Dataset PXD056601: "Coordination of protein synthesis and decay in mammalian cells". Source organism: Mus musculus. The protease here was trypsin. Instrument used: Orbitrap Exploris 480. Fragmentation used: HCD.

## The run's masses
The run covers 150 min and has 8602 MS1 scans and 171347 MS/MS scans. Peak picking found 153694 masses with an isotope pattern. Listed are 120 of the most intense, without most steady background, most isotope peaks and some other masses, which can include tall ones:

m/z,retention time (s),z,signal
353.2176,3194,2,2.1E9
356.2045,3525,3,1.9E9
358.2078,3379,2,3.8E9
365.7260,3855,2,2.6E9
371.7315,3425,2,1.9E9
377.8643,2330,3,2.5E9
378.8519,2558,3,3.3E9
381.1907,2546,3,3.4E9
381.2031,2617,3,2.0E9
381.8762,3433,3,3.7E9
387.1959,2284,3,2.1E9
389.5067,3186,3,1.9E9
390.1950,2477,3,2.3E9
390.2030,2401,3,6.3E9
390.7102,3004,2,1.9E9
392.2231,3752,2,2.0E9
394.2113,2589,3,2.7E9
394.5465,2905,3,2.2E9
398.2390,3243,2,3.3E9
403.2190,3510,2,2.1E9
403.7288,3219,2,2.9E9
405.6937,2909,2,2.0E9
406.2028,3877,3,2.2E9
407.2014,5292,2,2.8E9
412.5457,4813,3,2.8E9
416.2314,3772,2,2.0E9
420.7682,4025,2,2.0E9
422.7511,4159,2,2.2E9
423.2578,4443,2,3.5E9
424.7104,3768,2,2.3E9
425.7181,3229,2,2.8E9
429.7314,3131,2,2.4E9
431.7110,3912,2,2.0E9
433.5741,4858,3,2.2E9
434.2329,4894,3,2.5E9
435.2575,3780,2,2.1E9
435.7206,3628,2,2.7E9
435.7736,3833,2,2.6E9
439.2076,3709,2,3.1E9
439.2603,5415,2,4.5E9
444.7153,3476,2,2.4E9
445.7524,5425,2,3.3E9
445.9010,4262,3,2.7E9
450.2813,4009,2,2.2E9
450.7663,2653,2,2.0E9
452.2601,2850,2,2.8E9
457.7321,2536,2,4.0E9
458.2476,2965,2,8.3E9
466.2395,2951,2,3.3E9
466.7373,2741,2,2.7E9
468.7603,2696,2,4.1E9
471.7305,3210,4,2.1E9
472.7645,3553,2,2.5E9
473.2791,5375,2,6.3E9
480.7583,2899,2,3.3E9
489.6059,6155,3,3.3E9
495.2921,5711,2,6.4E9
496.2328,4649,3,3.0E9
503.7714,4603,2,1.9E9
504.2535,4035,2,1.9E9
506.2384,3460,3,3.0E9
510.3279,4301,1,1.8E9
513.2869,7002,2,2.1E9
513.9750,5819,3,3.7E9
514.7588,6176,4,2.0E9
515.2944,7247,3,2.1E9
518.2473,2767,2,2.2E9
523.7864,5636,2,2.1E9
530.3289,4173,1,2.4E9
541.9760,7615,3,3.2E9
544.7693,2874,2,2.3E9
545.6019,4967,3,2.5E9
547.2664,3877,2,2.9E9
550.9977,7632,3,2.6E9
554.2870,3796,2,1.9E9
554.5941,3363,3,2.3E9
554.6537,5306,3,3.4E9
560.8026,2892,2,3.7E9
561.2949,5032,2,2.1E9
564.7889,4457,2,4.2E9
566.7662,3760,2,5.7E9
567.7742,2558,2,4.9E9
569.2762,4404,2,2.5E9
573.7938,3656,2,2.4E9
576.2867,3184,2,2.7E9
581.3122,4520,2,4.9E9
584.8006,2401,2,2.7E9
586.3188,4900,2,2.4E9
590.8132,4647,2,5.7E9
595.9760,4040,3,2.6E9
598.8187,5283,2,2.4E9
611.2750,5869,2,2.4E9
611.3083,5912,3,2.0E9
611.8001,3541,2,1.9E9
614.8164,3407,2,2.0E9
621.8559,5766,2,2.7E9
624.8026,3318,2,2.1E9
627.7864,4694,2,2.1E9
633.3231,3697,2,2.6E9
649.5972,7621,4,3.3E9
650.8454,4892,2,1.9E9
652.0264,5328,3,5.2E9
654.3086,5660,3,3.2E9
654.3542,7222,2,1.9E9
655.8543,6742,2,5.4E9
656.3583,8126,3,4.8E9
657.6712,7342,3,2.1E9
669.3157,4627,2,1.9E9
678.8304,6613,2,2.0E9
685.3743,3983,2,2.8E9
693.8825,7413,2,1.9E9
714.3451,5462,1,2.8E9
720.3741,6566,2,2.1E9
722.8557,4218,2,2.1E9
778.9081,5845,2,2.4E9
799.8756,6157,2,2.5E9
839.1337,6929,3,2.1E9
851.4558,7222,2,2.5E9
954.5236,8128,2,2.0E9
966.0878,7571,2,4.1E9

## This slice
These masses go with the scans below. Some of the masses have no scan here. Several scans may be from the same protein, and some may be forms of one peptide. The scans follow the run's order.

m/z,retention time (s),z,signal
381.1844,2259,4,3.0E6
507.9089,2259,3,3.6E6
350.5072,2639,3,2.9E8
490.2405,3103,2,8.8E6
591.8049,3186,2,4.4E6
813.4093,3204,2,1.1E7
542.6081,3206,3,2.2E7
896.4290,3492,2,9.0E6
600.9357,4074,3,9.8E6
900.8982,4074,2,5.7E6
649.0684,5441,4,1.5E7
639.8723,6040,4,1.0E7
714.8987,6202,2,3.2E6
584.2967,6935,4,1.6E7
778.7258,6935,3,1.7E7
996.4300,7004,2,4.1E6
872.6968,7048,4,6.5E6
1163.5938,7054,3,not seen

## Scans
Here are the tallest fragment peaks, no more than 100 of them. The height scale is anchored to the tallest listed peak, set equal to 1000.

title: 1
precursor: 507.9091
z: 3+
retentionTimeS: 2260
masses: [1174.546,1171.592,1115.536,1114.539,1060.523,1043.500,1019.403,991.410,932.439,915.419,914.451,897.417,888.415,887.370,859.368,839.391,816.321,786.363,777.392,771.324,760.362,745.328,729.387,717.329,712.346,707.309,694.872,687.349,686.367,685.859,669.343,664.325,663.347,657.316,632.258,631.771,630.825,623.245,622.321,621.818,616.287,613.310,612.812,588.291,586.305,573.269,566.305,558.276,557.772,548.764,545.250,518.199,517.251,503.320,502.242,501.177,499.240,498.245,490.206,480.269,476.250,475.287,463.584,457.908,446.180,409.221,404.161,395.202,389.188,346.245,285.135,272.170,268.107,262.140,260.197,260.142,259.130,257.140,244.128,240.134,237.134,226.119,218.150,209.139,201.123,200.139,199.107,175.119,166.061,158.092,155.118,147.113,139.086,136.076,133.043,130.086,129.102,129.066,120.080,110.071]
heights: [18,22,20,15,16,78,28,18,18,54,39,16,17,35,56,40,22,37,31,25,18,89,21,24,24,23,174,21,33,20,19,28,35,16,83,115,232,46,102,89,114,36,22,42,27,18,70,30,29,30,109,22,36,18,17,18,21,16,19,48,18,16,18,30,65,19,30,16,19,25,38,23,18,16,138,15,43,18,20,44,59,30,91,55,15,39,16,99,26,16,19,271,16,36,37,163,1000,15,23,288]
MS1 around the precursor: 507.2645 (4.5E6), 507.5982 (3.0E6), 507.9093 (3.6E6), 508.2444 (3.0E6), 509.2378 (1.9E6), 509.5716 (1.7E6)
Assigned peaks:
y1 +K: 147.113
y2 +I: 260.197
y4 +KD: 503.320
y5 +C(+57.02): 663.347
y6 +N: 777.392
b3 +C(+57.02)RE: 446.180
b4 +V: 545.250
b5 +A: 616.287
b6 +E: 745.328
b7 +N: 859.368
b8 +C(+57.02): 1019.403
b10^2 +KD: 631.771
y1-18: 129.102
y1-17: 130.086
y6-17: 760.362
y7-18: 888.415
a1: 133.043
a4: 517.251
a5: 588.291
a6: 717.329
a8: 991.410
int C(+57.02)KD: 404.161
int NC(+57.02)KD: 518.199
Top hit: C(+57.02)REVAENC(+57.02)KDIK (confidence 99%)
Source protein: Isocitrate dehydrogenase [NAD] subunit alpha, mitochondrial (Idh3a, Q9D6R2)

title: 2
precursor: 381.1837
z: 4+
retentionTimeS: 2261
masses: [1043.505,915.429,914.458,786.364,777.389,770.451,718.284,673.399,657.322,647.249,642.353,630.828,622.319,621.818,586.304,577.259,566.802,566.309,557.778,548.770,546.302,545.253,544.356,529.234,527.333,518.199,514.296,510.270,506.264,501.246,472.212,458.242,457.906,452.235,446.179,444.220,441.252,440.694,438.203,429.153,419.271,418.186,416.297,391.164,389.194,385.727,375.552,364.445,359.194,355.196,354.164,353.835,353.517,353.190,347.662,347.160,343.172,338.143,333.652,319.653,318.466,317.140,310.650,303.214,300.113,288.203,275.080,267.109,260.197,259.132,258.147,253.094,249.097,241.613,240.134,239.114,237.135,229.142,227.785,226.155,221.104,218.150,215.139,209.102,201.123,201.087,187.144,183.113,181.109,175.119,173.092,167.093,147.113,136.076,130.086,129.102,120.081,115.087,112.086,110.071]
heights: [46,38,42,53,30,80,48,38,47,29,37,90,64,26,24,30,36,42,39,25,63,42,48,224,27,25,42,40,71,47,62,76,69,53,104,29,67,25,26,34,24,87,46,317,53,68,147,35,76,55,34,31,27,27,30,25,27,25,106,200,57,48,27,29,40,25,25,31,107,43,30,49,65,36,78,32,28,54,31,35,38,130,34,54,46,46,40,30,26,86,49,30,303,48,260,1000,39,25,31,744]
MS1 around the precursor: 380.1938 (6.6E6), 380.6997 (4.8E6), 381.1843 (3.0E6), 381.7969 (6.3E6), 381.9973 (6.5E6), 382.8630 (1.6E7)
The same neutral mass as scan 1, at another charge and at about the same time. The peaks in common include scan 1's b3, b4, y1, y2 and y6.
Assigned peaks:
y1 +K: 147.113
y2 +I: 260.197
y6: 777.389
y6^2: 389.194
b2 +C(+57.02)R: 317.140
b3 +E: 446.179
b4 +V: 545.253
y1-18: 129.102
y1-17: 130.086
b2-17: 300.113
b3-17: 429.153
a3: 418.186
imm R-17: 112.086
Top hit: C(+57.02)REVAENC(+57.02)KDIK (confidence 90%)
Source protein: Isocitrate dehydrogenase [NAD] subunit alpha, mitochondrial (Idh3a, Q9D6R2)

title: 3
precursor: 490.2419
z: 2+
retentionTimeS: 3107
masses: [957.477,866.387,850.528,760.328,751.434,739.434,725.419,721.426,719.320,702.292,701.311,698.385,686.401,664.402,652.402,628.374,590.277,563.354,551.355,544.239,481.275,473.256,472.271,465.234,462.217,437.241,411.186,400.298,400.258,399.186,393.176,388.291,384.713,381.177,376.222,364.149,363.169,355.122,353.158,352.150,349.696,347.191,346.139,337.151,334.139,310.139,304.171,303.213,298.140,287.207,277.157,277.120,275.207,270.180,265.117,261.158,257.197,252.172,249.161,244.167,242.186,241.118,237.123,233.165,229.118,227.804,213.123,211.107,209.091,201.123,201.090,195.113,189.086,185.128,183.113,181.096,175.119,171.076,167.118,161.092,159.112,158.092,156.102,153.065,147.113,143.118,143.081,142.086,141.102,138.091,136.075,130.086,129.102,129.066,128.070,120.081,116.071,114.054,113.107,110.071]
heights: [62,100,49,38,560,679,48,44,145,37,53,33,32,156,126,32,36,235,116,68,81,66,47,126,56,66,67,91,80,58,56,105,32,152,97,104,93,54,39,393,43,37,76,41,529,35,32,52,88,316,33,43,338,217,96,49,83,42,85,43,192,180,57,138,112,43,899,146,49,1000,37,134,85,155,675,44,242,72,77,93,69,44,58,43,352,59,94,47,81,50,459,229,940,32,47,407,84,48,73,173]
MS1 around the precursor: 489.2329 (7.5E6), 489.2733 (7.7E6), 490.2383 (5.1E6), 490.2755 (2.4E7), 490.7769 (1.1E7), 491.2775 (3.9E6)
Assigned peaks:
y1 +K: 147.113
y3 +AE: 347.191
y4 +D: 462.217
y5 +Q: 590.277
y6 +E: 719.320
y7 +F: 866.387
b2 +LF: 261.158
y1-18: 129.102
y1-17: 130.086
y6-18: 701.311
y6-17: 702.292
a2: 233.165
imm F: 120.081
Top hit: LFEQDAEK (confidence 90%)
Source protein: Triple functional domain protein (Trio, Q0KL02) (or a close relative)

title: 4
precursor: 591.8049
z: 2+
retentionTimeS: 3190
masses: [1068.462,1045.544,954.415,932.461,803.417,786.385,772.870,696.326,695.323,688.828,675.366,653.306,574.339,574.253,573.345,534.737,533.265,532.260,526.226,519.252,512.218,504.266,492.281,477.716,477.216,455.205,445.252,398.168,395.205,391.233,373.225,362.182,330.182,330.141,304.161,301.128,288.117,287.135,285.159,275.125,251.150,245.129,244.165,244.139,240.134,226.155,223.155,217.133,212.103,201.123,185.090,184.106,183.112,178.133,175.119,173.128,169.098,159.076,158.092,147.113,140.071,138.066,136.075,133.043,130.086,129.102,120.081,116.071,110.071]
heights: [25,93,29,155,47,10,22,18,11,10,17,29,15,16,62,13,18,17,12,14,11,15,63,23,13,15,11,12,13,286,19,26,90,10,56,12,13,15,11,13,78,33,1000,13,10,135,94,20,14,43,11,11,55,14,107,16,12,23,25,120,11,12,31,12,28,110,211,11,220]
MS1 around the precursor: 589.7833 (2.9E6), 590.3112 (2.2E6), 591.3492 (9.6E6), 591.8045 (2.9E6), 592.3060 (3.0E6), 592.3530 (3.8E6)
Assigned peaks:
y1 +R: 175.119
y5: 675.366
y6 +Q: 803.417
y7 +E: 932.461
y8 +L: 1045.544
b2 +HL: 251.150
y1-17: 158.092
y6-17: 786.385
b3-18: 362.182
a2: 223.155
imm H: 110.071
imm C(cam): 133.043
Top hit: HLEQC(+57.02)VQLR (confidence 99%)
Source protein: Triple functional domain protein (Trio, Q0KL02)

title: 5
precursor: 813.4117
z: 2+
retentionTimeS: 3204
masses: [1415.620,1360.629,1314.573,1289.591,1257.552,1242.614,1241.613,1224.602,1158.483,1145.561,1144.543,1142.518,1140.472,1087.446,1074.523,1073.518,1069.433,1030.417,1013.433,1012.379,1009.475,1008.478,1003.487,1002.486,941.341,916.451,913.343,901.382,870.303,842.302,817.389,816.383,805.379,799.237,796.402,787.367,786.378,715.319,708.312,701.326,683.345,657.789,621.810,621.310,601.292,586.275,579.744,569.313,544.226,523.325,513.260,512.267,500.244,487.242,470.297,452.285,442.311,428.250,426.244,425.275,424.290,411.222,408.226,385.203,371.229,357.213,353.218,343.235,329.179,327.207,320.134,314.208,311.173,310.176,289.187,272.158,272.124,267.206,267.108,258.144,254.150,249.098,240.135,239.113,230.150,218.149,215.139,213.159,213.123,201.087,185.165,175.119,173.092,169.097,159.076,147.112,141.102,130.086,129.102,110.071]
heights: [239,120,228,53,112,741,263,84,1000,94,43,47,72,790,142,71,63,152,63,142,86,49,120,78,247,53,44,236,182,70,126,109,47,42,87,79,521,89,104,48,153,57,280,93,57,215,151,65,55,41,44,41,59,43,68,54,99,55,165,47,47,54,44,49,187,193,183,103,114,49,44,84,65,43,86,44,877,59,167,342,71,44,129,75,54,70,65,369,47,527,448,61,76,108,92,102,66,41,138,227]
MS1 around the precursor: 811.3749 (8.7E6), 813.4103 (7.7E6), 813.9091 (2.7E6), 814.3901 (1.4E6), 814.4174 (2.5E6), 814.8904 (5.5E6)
Assigned peaks:
y1 +K: 147.112
y4 +HES: 500.244
y5 +T: 601.292
y7 +SQ: 816.383
y9 +SV: 1002.486
y10 +A: 1073.518
y11 +A: 1144.543
y12 +P: 1241.613
y12^2: 621.310
b2 +AE: 201.087
b3 +A: 272.124
b4 +L: 385.203
y1-18: 129.102
y1-17: 130.086
a2: 173.092
a4: 357.213
imm H: 110.071
Top hit: AEALPAASVSQTHESK (confidence 99%)
Source protein: WASH complex subunit 2 (Washc2, Q6PGL7)
Further peaks fit a co-eluting peptide: VLTGVAGEDAEC(+57.02)HAAK/2 at m/z 814.39, with b2 213.159, y2 218.149, y3 289.187, b3 314.208, b4 371.229, y4 426.244, b5 470.297, y5 586.275, y6 715.319, y8 901.382, y9 1030.417, y10 1087.446, y11 1158.483, y12 1257.552, y13 1314.573, y14 1415.620

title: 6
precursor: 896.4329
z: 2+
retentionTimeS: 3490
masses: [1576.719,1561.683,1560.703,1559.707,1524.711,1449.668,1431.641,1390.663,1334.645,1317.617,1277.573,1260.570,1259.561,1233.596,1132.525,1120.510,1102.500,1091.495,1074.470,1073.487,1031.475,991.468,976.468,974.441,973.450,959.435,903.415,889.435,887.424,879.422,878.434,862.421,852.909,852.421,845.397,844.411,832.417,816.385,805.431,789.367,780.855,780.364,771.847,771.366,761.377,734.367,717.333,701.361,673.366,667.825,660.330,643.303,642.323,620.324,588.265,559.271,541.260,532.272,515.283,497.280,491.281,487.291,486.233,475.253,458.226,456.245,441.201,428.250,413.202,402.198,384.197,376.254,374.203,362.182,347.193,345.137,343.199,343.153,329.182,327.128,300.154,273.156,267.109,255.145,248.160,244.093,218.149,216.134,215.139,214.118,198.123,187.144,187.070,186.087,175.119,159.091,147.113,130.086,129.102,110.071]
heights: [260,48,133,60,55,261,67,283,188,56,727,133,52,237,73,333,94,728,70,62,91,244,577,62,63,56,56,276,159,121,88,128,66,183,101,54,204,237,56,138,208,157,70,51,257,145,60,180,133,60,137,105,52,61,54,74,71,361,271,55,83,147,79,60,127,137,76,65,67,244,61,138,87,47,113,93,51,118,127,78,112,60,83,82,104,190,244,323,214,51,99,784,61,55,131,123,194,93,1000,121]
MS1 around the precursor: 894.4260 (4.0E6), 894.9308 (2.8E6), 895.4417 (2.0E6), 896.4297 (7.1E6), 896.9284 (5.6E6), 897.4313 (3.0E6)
Assigned peaks:
y1 +K: 147.113
y2 +A: 218.149
y3 +E: 347.193
y4 +Q: 475.253
y5 +G: 532.272
y6 +Q: 660.330
y7 +T: 761.377
y8 +A: 832.417
y9 +G: 889.435
y10 +S: 976.468
y11 +D: 1091.495
y12 +W: 1277.573
y13 +L: 1390.663
y15 +GE: 1576.719
y16^2 +K: 852.909
b2 +SK: 216.134
b3 +G: 273.156
b4 +E: 402.198
b5 +L: 515.283
b6 +W: 701.361
b7 +D: 816.385
b8 +S: 903.415
b10 +GA: 1031.475
b11 +T: 1132.525
b13 +QG: 1317.617
y1-18: 129.102
y1-17: 130.086
y3-18: 329.182
y4-17: 458.226
y6-18: 642.323
y6-17: 643.303
y10-17: 959.435
y11-18: 1073.487
y11-17: 1074.470
y12-18: 1259.561
y15-17: 1559.707
b2-18: 198.123
b3-18: 255.145
a4: 374.203
a6: 673.366
prec-18^2: 887.424
int QG: 186.087
int GE: 187.070
int GEL: 300.154
int KGEL: 428.250
int GELW: 486.233
imm W: 159.091
Top hit: SKGELWDSGATQGQEAK (confidence 90%)
Source protein: WASH complex subunit 2 (Washc2, Q6PGL7)

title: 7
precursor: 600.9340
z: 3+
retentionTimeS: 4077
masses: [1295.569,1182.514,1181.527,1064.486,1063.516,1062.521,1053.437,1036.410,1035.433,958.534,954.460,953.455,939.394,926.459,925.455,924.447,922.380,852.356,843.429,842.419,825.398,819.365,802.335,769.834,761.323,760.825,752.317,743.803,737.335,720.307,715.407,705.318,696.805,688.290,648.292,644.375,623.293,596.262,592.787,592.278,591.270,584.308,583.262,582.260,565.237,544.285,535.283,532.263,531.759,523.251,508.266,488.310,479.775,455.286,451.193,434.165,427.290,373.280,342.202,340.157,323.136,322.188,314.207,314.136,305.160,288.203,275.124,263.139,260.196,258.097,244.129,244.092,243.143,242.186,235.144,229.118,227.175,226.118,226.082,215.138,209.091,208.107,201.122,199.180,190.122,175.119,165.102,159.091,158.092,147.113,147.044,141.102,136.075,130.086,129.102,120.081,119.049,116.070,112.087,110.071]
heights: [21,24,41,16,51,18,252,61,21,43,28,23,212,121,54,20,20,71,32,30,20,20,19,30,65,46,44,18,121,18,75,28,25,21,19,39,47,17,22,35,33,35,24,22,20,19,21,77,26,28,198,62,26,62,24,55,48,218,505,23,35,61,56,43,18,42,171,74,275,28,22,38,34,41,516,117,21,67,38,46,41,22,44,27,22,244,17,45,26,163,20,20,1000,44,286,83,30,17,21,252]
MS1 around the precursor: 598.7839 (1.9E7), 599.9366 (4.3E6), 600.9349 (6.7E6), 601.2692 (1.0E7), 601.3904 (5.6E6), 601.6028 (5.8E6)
Assigned peaks:
y1 +R: 175.119
y2 +F: 322.188
y3 +W: 508.266
y4 +D: 623.293
y5 +N: 737.335
y6 +D: 852.356
y7 +S: 939.394
y8 +N: 1053.437
y9 +K: 1181.527
y9^2: 591.270
y10 +N: 1295.569
y10^2: 648.292
y11^2 +N: 705.318
y12^2 +E: 769.834
y13^2 +V: 819.365
b2 +YV: 263.139
y1-17: 158.092
y2-17: 305.160
y5-17: 720.307
y8-18: 1035.433
y8-17: 1036.410
y9-18^2: 582.260
y11-17^2: 696.805
y12-18^2: 760.825
y12-17^2: 761.323
a2: 235.144
int VE-28: 201.122
int EN-18: 226.082
int VE: 229.118
int NK: 243.143
int EN: 244.092
imm R-17: 112.087
imm F: 120.081
imm Y: 136.075
imm W: 159.091
Top hit: YVENNKNSDNDWFR (confidence 99%)
Source protein: Ubiquitin-fold modifier-conjugating enzyme 1 (Ufc1, Q9CR09)

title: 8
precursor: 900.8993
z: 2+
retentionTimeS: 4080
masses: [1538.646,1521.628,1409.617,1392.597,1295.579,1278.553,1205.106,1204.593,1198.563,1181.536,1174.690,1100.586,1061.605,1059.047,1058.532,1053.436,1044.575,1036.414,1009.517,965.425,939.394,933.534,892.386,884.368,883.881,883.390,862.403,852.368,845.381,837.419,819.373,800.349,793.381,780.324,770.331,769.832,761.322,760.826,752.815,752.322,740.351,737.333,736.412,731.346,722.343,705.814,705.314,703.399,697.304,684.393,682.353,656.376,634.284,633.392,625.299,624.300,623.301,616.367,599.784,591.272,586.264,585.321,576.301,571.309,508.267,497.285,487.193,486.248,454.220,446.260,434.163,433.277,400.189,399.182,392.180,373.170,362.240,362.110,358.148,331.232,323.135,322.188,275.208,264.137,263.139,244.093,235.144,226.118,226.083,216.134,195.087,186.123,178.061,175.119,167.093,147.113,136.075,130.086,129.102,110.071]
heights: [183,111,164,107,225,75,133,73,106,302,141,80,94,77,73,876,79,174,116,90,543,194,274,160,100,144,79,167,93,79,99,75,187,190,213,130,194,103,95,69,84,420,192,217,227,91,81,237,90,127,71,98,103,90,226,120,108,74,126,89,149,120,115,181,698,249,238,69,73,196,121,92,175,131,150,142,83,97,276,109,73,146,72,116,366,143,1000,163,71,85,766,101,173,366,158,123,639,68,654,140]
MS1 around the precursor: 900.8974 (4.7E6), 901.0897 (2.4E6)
Same neutral mass as scan 7, in a different charge state and at about the same time. Recurring here: scan 7's y7, y8, y9, y9^2, y10, y11^2, y12^2 and y13^2.
Assigned peaks:
y1 +R: 175.119
y2 +F: 322.188
y3 +W: 508.267
y4 +D: 623.301
y5 +N: 737.333
y6 +D: 852.368
y7 +S: 939.394
y8 +N: 1053.436
y9 +K: 1181.536
y9^2: 591.272
y10 +N: 1295.579
y11 +N: 1409.617
y11^2: 705.314
y12 +E: 1538.646
y12^2: 769.832
y13^2 +V: 819.373
b2 +YV: 263.139
b3 +E: 392.180
b7: 862.403
y8-17: 1036.414
y10-17: 1278.553
y11-17: 1392.597
y12-17: 1521.628
y12-18^2: 760.826
y12-17^2: 761.322
b6-17: 731.346
b7-17: 845.381
a2: 235.144
prec-17^2: 892.386
int EN-18: 226.083
int EN: 244.093
imm Y: 136.075
y11^2+i: 705.814
y12^2+i: 770.331
Top hit: YVENNKNSDNDWFR (confidence 99%)
Source protein: Ubiquitin-fold modifier-conjugating enzyme 1 (Ufc1, Q9CR09)

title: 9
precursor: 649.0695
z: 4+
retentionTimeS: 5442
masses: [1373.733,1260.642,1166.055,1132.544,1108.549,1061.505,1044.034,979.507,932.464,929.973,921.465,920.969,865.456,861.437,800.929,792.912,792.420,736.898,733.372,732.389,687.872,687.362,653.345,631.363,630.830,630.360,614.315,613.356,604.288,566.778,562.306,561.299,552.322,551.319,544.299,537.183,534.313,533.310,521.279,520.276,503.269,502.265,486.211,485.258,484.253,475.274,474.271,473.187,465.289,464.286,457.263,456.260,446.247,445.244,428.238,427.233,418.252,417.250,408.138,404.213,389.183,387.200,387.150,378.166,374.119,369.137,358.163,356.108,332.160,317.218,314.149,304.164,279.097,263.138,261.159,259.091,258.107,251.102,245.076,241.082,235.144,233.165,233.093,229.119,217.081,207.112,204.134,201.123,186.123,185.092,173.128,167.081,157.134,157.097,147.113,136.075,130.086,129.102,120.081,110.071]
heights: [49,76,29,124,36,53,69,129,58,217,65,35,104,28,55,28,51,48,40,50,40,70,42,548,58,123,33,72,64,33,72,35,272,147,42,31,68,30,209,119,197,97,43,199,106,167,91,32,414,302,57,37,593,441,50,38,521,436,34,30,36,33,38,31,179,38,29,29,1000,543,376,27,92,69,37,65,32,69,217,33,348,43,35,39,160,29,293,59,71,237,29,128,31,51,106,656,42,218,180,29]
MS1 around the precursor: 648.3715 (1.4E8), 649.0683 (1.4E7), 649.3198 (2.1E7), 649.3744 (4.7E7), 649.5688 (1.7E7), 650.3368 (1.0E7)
Assigned peaks:
y1 +K: 147.113
y3 +QE: 404.213
y5 +AE: 604.288
y6 +K: 732.389
y7 +E: 861.437
y8 +A: 932.464
y9 +E: 1061.505
y10 +A: 1132.544
y10^2: 566.778
y11 +K: 1260.642
y11^2: 630.830
y12 +L: 1373.733
y12^2: 687.362
y13^2 +V: 736.898
y14^2 +Q: 800.929
y15^2 +E: 865.456
y16^2 +E: 929.973
y17^2 +V: 979.507
y17^3: 653.345
y18^2 +E: 1044.034
y19^2 +E: 1108.549
y20^2 +D: 1166.055
b2 +VY: 263.138
b3 +D: 378.166
y1-18: 129.102
y1-17: 130.086
y14-17^2: 792.420
y16-18^2: 920.969
y16-17^2: 921.465
a2: 235.144
int DEE-18: 356.108
int EEV: 358.163
int DEE: 374.119
int EEQ: 387.150
int YDE: 408.138
int DEEV: 473.187
int YDEE: 537.183
imm Y: 136.075
Top hit: VYDEEVEEQVLKAEAEKAEQEK (confidence 99%)
Source protein: WASH complex subunit 2 (Washc2, Q6PGL7)

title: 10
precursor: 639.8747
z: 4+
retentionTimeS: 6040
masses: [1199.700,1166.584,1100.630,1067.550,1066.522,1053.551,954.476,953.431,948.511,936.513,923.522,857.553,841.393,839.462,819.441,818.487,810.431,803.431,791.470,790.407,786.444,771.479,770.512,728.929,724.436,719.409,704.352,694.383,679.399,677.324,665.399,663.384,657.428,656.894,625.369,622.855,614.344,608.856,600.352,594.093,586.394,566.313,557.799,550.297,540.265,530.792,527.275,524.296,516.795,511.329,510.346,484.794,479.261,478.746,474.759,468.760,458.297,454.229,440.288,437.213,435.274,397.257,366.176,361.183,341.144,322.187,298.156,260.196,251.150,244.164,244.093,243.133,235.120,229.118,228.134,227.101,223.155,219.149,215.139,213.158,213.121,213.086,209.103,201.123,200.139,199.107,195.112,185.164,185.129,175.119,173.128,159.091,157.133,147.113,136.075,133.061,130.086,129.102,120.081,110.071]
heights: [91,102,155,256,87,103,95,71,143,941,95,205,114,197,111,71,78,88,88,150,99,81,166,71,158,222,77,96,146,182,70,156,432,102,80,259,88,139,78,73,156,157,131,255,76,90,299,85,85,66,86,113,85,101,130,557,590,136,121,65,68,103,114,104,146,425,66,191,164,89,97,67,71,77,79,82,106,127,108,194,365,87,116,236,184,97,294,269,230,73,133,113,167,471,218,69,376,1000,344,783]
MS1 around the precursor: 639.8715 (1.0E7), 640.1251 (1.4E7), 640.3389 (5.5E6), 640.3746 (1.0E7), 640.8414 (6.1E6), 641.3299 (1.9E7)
Assigned peaks:
y1 +K: 147.113
y2 +I: 260.196
y4 +PT: 458.297
y5 +K: 586.394
y6 +A: 657.428
y7 +L: 770.512
y8 +S: 857.553
y10 +DQ: 1100.630
y11 +V: 1199.700
y11^2: 600.352
y12^2 +L: 656.894
b2 +IA: 185.129
b3 +H: 322.187
b4 +L: 435.274
b5 +D: 550.297
b6 +L: 663.384
b7 +K: 791.470
b10^2 +PEN: 566.313
b11^2 +I: 622.855
b12^2 +L: 679.399
b13^2 +V: 728.929
b14^2 +D: 786.444
y1-18: 129.102
y1-17: 130.086
y4-18: 440.288
y9-17^2: 484.794
b10-17^2: 557.799
b11-17^2: 614.344
a2: 157.133
int PEN: 341.144
int HLD: 366.176
int AHLD: 437.213
int PENI: 454.229
int HLDL: 479.261
imm H: 110.071
Top hit: IAHLDLKPENILVDQSLAKPTIK (confidence 99%)
Source protein: Triple functional domain protein (Trio, Q0KL02)

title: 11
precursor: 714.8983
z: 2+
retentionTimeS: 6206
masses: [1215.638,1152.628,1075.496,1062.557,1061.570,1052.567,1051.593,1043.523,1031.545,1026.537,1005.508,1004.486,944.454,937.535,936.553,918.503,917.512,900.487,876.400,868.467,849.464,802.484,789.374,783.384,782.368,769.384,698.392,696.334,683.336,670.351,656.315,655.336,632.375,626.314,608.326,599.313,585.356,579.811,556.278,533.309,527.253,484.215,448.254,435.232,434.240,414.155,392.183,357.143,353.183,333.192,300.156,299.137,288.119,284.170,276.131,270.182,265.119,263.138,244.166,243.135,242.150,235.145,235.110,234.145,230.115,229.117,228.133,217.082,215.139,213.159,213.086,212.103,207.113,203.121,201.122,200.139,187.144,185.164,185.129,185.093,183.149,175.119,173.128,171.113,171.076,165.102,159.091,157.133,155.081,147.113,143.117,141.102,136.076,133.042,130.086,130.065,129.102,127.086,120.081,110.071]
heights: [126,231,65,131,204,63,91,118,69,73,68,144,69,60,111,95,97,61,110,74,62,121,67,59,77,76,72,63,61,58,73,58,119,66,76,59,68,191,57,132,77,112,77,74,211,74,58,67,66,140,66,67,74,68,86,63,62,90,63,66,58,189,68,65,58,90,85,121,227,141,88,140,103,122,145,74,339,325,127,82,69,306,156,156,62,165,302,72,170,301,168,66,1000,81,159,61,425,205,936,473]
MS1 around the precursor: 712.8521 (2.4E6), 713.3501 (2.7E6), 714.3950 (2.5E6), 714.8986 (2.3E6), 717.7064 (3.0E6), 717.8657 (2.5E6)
Assigned peaks:
y1 +K: 147.113
y2 +W: 333.192
y3 +T: 434.240
y4 +V: 533.309
y5 +V: 632.375
y7 +GI: 802.484
y8 +D: 917.512
y10 +GS: 1061.570
y11^2 +P: 579.811
y12 +G: 1215.638
y12^2: 608.326
b2 +VL: 213.159
b3 +G: 270.182
b7: 626.314
b8 +G: 683.336
y1-18: 129.102
y1-17: 130.086
y8-17: 900.487
y12-18^2: 599.313
a2: 185.164
int GPG: 212.103
int GPGS: 299.137
int PGSD: 357.143
imm W: 159.091
Top hit: VLGPGSDGIVVTWK isolated at M+1 (confidence 99%)
Source protein: Triple functional domain protein (Trio, Q0KL02)

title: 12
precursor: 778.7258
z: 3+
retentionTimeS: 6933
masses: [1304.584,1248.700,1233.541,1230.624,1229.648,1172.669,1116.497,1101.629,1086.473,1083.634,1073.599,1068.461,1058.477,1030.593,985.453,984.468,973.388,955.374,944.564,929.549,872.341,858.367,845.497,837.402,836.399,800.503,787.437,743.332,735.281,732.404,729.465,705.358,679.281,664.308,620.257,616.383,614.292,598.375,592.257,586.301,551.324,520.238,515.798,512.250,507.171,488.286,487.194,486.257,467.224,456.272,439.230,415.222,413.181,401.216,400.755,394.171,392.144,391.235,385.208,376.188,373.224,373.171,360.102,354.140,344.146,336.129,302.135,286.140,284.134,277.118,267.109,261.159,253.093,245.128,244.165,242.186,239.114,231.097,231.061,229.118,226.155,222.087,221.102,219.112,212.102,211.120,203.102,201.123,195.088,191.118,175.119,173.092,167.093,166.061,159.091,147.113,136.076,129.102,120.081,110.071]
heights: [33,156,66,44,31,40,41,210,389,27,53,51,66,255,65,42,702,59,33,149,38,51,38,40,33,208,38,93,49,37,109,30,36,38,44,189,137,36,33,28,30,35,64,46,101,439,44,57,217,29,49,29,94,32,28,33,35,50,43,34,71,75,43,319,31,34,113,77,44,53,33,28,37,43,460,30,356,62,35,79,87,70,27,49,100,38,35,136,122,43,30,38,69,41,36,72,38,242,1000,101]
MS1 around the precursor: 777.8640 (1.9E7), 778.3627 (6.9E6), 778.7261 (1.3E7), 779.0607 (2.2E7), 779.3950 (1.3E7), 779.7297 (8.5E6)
Assigned peaks:
y1 +K: 147.113
y2 +P: 244.165
y3 +F: 391.235
y4 +P: 488.286
y5 +K: 616.383
y6 +I: 729.465
y7 +A: 800.503
y7^2: 400.755
y8 +E: 929.549
y9 +T: 1030.593
y9^2: 515.798
y10 +A: 1101.629
y10^2: 551.324
y11 +F: 1248.700
b2 +TH: 239.114
b3 +D: 354.140
b4 +I: 467.224
b5 +F: 614.292
b6 +E: 743.332
b7 +D: 858.367
b8 +D: 973.388
b8^2: 487.194
b9 +I: 1086.473
b10 +F: 1233.541
b11 +A: 1304.584
y1-18: 129.102
y2-18: 226.155
y3-18: 373.224
y8-18^2: 456.272
b2-18: 221.102
b3-18: 336.129
b8-18: 955.374
b9-18: 1068.461
a2: 211.120
a4: 439.230
a5: 586.301
a9: 1058.477
int AT: 173.092
int FA-28: 191.118
int DI-28: 201.123
int TE-28: 203.102
int FA: 219.112
int DI: 229.118
int DD: 231.061
int TE: 231.097
int IK: 242.186
int PF: 245.128
int HD: 253.093
int IF: 261.159
int FE: 277.118
int ATE: 302.135
int DDI: 344.146
int EDD: 360.102
int ATEA: 373.171
int DIF: 376.188
int FED: 392.144
int FEDD: 507.171
imm H: 110.071
imm F: 120.081
Top hit: THDIFEDDIFATEAIKPFPK (confidence 99%)
Source protein: WASH complex subunit 2 (Washc2, Q6PGL7)

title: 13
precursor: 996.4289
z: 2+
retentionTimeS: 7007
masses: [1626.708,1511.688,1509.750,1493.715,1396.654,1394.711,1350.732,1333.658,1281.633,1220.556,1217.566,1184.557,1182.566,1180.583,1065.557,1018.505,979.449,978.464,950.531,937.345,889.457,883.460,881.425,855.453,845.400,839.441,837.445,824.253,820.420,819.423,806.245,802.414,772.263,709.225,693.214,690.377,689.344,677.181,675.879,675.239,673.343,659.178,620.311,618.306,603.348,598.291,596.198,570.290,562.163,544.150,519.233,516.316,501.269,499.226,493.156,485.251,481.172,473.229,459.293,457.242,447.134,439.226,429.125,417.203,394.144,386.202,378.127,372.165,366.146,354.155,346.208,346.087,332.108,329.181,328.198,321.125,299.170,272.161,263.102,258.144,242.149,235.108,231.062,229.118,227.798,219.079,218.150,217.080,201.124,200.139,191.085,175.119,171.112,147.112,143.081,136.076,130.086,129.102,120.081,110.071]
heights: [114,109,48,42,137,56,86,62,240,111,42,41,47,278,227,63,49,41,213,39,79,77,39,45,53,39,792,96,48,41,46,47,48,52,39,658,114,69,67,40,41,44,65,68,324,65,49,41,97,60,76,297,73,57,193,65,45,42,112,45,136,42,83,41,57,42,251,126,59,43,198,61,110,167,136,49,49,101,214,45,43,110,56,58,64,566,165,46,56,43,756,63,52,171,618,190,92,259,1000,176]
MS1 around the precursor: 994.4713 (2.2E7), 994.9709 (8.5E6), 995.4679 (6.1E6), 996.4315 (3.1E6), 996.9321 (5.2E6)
Assigned peaks:
y1 +K: 147.112
y2 +A: 218.150
y3 +Q: 346.208
y4 +L: 459.293
y5 +G: 516.316
y6 +S: 603.348
y7 +S: 690.377
y8 +F: 837.445
y9 +I: 950.531
y10 +D: 1065.557
y11 +D: 1180.583
y12 +T: 1281.633
y13 +D: 1396.654
y14 +D: 1511.688
y15 +D: 1626.708
b2 +SM: 219.079
b3 +F: 366.146
b4 +D: 481.172
b5 +D: 596.198
y1-18: 129.102
y1-17: 130.086
y2-18: 200.139
y2-17: 201.124
y3-18: 328.198
y3-17: 329.181
y7-17: 673.343
y8-17: 820.420
b6-18: 693.214
a2: 191.085
int GL: 171.112
int DT: 217.080
int DI: 229.118
int DD: 231.062
int FS: 235.108
int LQ: 242.149
int SGL: 258.144
int FD: 263.102
int GLQ: 299.170
int DDT: 332.108
int DDD: 346.087
int FDD: 378.127
int SGLQ: 386.202
int MFD: 394.144
int DDDT: 447.134
int FDDD: 493.156
imm F: 120.081
Top hit: SMFDDDTDDIFSSGLQAK (confidence 99%)
Source protein: WASH complex subunit 2 (Washc2, Q6PGL7)

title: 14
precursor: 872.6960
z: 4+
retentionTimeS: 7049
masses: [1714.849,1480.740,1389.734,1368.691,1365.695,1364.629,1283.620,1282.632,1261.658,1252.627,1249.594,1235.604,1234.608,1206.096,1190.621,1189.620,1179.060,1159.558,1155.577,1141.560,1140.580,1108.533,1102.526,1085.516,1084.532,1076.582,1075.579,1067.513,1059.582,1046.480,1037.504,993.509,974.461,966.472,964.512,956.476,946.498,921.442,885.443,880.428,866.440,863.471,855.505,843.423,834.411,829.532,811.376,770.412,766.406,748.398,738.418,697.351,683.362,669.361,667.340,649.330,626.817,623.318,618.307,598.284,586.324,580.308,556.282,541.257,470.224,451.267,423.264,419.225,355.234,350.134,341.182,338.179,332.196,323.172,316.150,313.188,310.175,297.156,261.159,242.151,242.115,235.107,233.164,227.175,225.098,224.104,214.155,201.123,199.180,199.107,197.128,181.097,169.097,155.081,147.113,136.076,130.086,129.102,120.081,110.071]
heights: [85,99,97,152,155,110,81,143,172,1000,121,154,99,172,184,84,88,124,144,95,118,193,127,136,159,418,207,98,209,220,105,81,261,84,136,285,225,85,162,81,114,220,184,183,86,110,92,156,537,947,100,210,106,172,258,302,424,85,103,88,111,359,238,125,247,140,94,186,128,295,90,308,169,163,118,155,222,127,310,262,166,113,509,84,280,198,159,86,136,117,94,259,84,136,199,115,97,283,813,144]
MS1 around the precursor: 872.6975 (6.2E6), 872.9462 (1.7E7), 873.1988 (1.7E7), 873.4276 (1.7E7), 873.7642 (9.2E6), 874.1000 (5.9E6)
Assigned peaks:
y1 +K: 147.113
y2 +N: 261.159
y3 +A: 332.196
y4 +S: 419.225
y5 +H: 556.282
y6 +L: 669.361
y7 +T: 770.412
y8 +D: 885.443
y9 +A: 956.476
y10 +Q: 1084.532
y11 +A: 1155.577
y12 +P: 1252.627
y12^2: 626.817
y13 +L: 1365.695
y13^2: 683.362
y14 +D: 1480.740
y16 +SF: 1714.849
y24^2: 1206.096
b2 +SH: 225.098
b3 +I: 338.179
b4 +L: 451.267
b5 +E: 580.308
b6 +S: 667.340
b7 +V: 766.406
b8 +P: 863.471
b9 +T: 964.512
y1-18: 129.102
y1-17: 130.086
y9-17^2: 470.224
y10-17: 1067.513
y12-18: 1234.608
y12-17: 1235.604
y12-17^2: 618.307
b6-18: 649.330
b7-18: 748.398
b9-18: 946.498
b10-18: 1059.582
a7: 738.418
int PG: 155.081
int PA: 169.097
int PT-18: 181.097
int VP: 197.128
int PT: 199.107
int IL-28: 199.180
int PGS-18: 224.104
int IL: 227.175
int SF: 235.107
int PGS: 242.115
int PAQ: 297.156
int ESV: 316.150
int PGSV: 341.182
int SFD: 350.134
imm H: 110.071
imm F: 120.081
Top hit: SHILESVPTLPGSVEAGVSFDLPAQADTLHSANK (confidence 99%)
Source protein: WASH complex subunit 2 (Washc2, Q6PGL7)

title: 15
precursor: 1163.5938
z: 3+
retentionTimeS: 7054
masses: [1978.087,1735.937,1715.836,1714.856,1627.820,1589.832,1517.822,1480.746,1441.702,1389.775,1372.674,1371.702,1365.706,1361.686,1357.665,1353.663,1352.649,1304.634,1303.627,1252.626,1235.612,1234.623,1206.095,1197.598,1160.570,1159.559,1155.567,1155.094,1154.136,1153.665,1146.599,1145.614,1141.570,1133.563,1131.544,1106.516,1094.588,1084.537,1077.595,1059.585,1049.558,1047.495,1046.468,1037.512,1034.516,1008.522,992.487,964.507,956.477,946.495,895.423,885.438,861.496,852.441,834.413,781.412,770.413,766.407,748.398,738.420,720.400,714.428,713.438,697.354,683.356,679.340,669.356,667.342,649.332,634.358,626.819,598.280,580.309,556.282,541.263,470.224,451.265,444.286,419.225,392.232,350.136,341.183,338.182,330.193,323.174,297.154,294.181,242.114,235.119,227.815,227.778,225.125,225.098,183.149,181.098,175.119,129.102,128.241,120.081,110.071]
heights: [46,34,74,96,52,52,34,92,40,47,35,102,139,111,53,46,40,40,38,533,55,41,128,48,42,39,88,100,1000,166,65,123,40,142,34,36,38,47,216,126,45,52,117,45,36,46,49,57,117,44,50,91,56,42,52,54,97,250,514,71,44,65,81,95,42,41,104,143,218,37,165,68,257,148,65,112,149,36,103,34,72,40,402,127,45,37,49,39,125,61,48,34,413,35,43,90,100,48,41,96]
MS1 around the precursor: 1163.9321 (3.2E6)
Assigned peaks:
y4: 419.225
y5 +H: 556.282
y7 +TL: 770.413
y8 +D: 885.438
y9 +A: 956.477
y10 +Q: 1084.537
y11 +A: 1155.567
y12 +P: 1252.626
y12^2: 626.819
y13 +L: 1365.706
y13^2: 683.356
y14 +D: 1480.746
y15 +F: 1627.820
y16 +S: 1714.856
y24^2: 1206.095
y27^2 +PTL: 1361.686
b2 +SH: 225.098
b3 +I: 338.182
b4 +L: 451.265
b5 +E: 580.309
b6 +S: 667.342
b7 +V: 766.407
b9 +PT: 964.507
b10 +L: 1077.595
y1-18: 129.102
y9-17^2: 470.224
y12-18: 1234.623
y12-17: 1235.612
y26-17^2: 1304.634
b6-18: 649.332
b7-18: 748.398
b9-18: 946.495
b10-18: 1059.585
int PGS: 242.114
int PAQ: 297.154
int PGSV: 341.183
int SFD: 350.136
int PGSVEA: 541.263
imm H: 110.071
imm F: 120.081
Top hit: SHILESVPTLPGSVEAGVSFDLPAQADTLHSANK isolated at M+1 (confidence 99%)
Source protein: WASH complex subunit 2 (Washc2, Q6PGL7)

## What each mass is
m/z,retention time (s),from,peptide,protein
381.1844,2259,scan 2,C(+57.02)REVAENC(+57.02)KDIK,Idh3a
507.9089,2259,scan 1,C(+57.02)REVAENC(+57.02)KDIK,Idh3a
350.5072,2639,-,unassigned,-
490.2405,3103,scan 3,LFEQDAEK,Trio (or a close relative)
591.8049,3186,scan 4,HLEQC(+57.02)VQLR,Trio
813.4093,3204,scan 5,AEALPAASVSQTHESK,Washc2
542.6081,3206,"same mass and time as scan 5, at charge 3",AEALPAASVSQTHESK,Washc2
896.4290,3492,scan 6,SKGELWDSGATQGQEAK,Washc2
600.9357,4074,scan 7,YVENNKNSDNDWFR,Ufc1
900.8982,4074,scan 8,YVENNKNSDNDWFR,Ufc1
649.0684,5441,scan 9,VYDEEVEEQVLKAEAEKAEQEK,Washc2
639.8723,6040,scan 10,IAHLDLKPENILVDQSLAKPTIK,Trio
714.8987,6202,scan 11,VLGPGSDGIVVTWK isolated at M+1,Trio
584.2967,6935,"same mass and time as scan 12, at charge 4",THDIFEDDIFATEAIKPFPK,Washc2
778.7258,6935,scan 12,THDIFEDDIFATEAIKPFPK,Washc2
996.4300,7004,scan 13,SMFDDDTDDIFSSGLQAK,Washc2
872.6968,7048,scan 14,SHILESVPTLPGSVEAGVSFDLPAQADTLHSANK,Washc2
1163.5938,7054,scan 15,SHILESVPTLPGSVEAGVSFDLPAQADTLHSANK isolated at M+1,Washc2

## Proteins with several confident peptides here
- Scans 3, 4, 10 and 11: 4 peptides of Triple functional domain protein (Trio, Q0KL02). These scans cover residues 344-351, 902-910, 2779-2792 and 2914-2936 of its 3102 residues. 1 of the peptides could also come from a close relative.
- Scans 5, 6, 9, 12, 13, 14 and 15: 6 peptides of WASH complex subunit 2 (Washc2, Q6PGL7). These scans cover residues 98-119, 489-504, 635-651, 991-1024, 1224-1243 and 1282-1299 of its 1334 residues.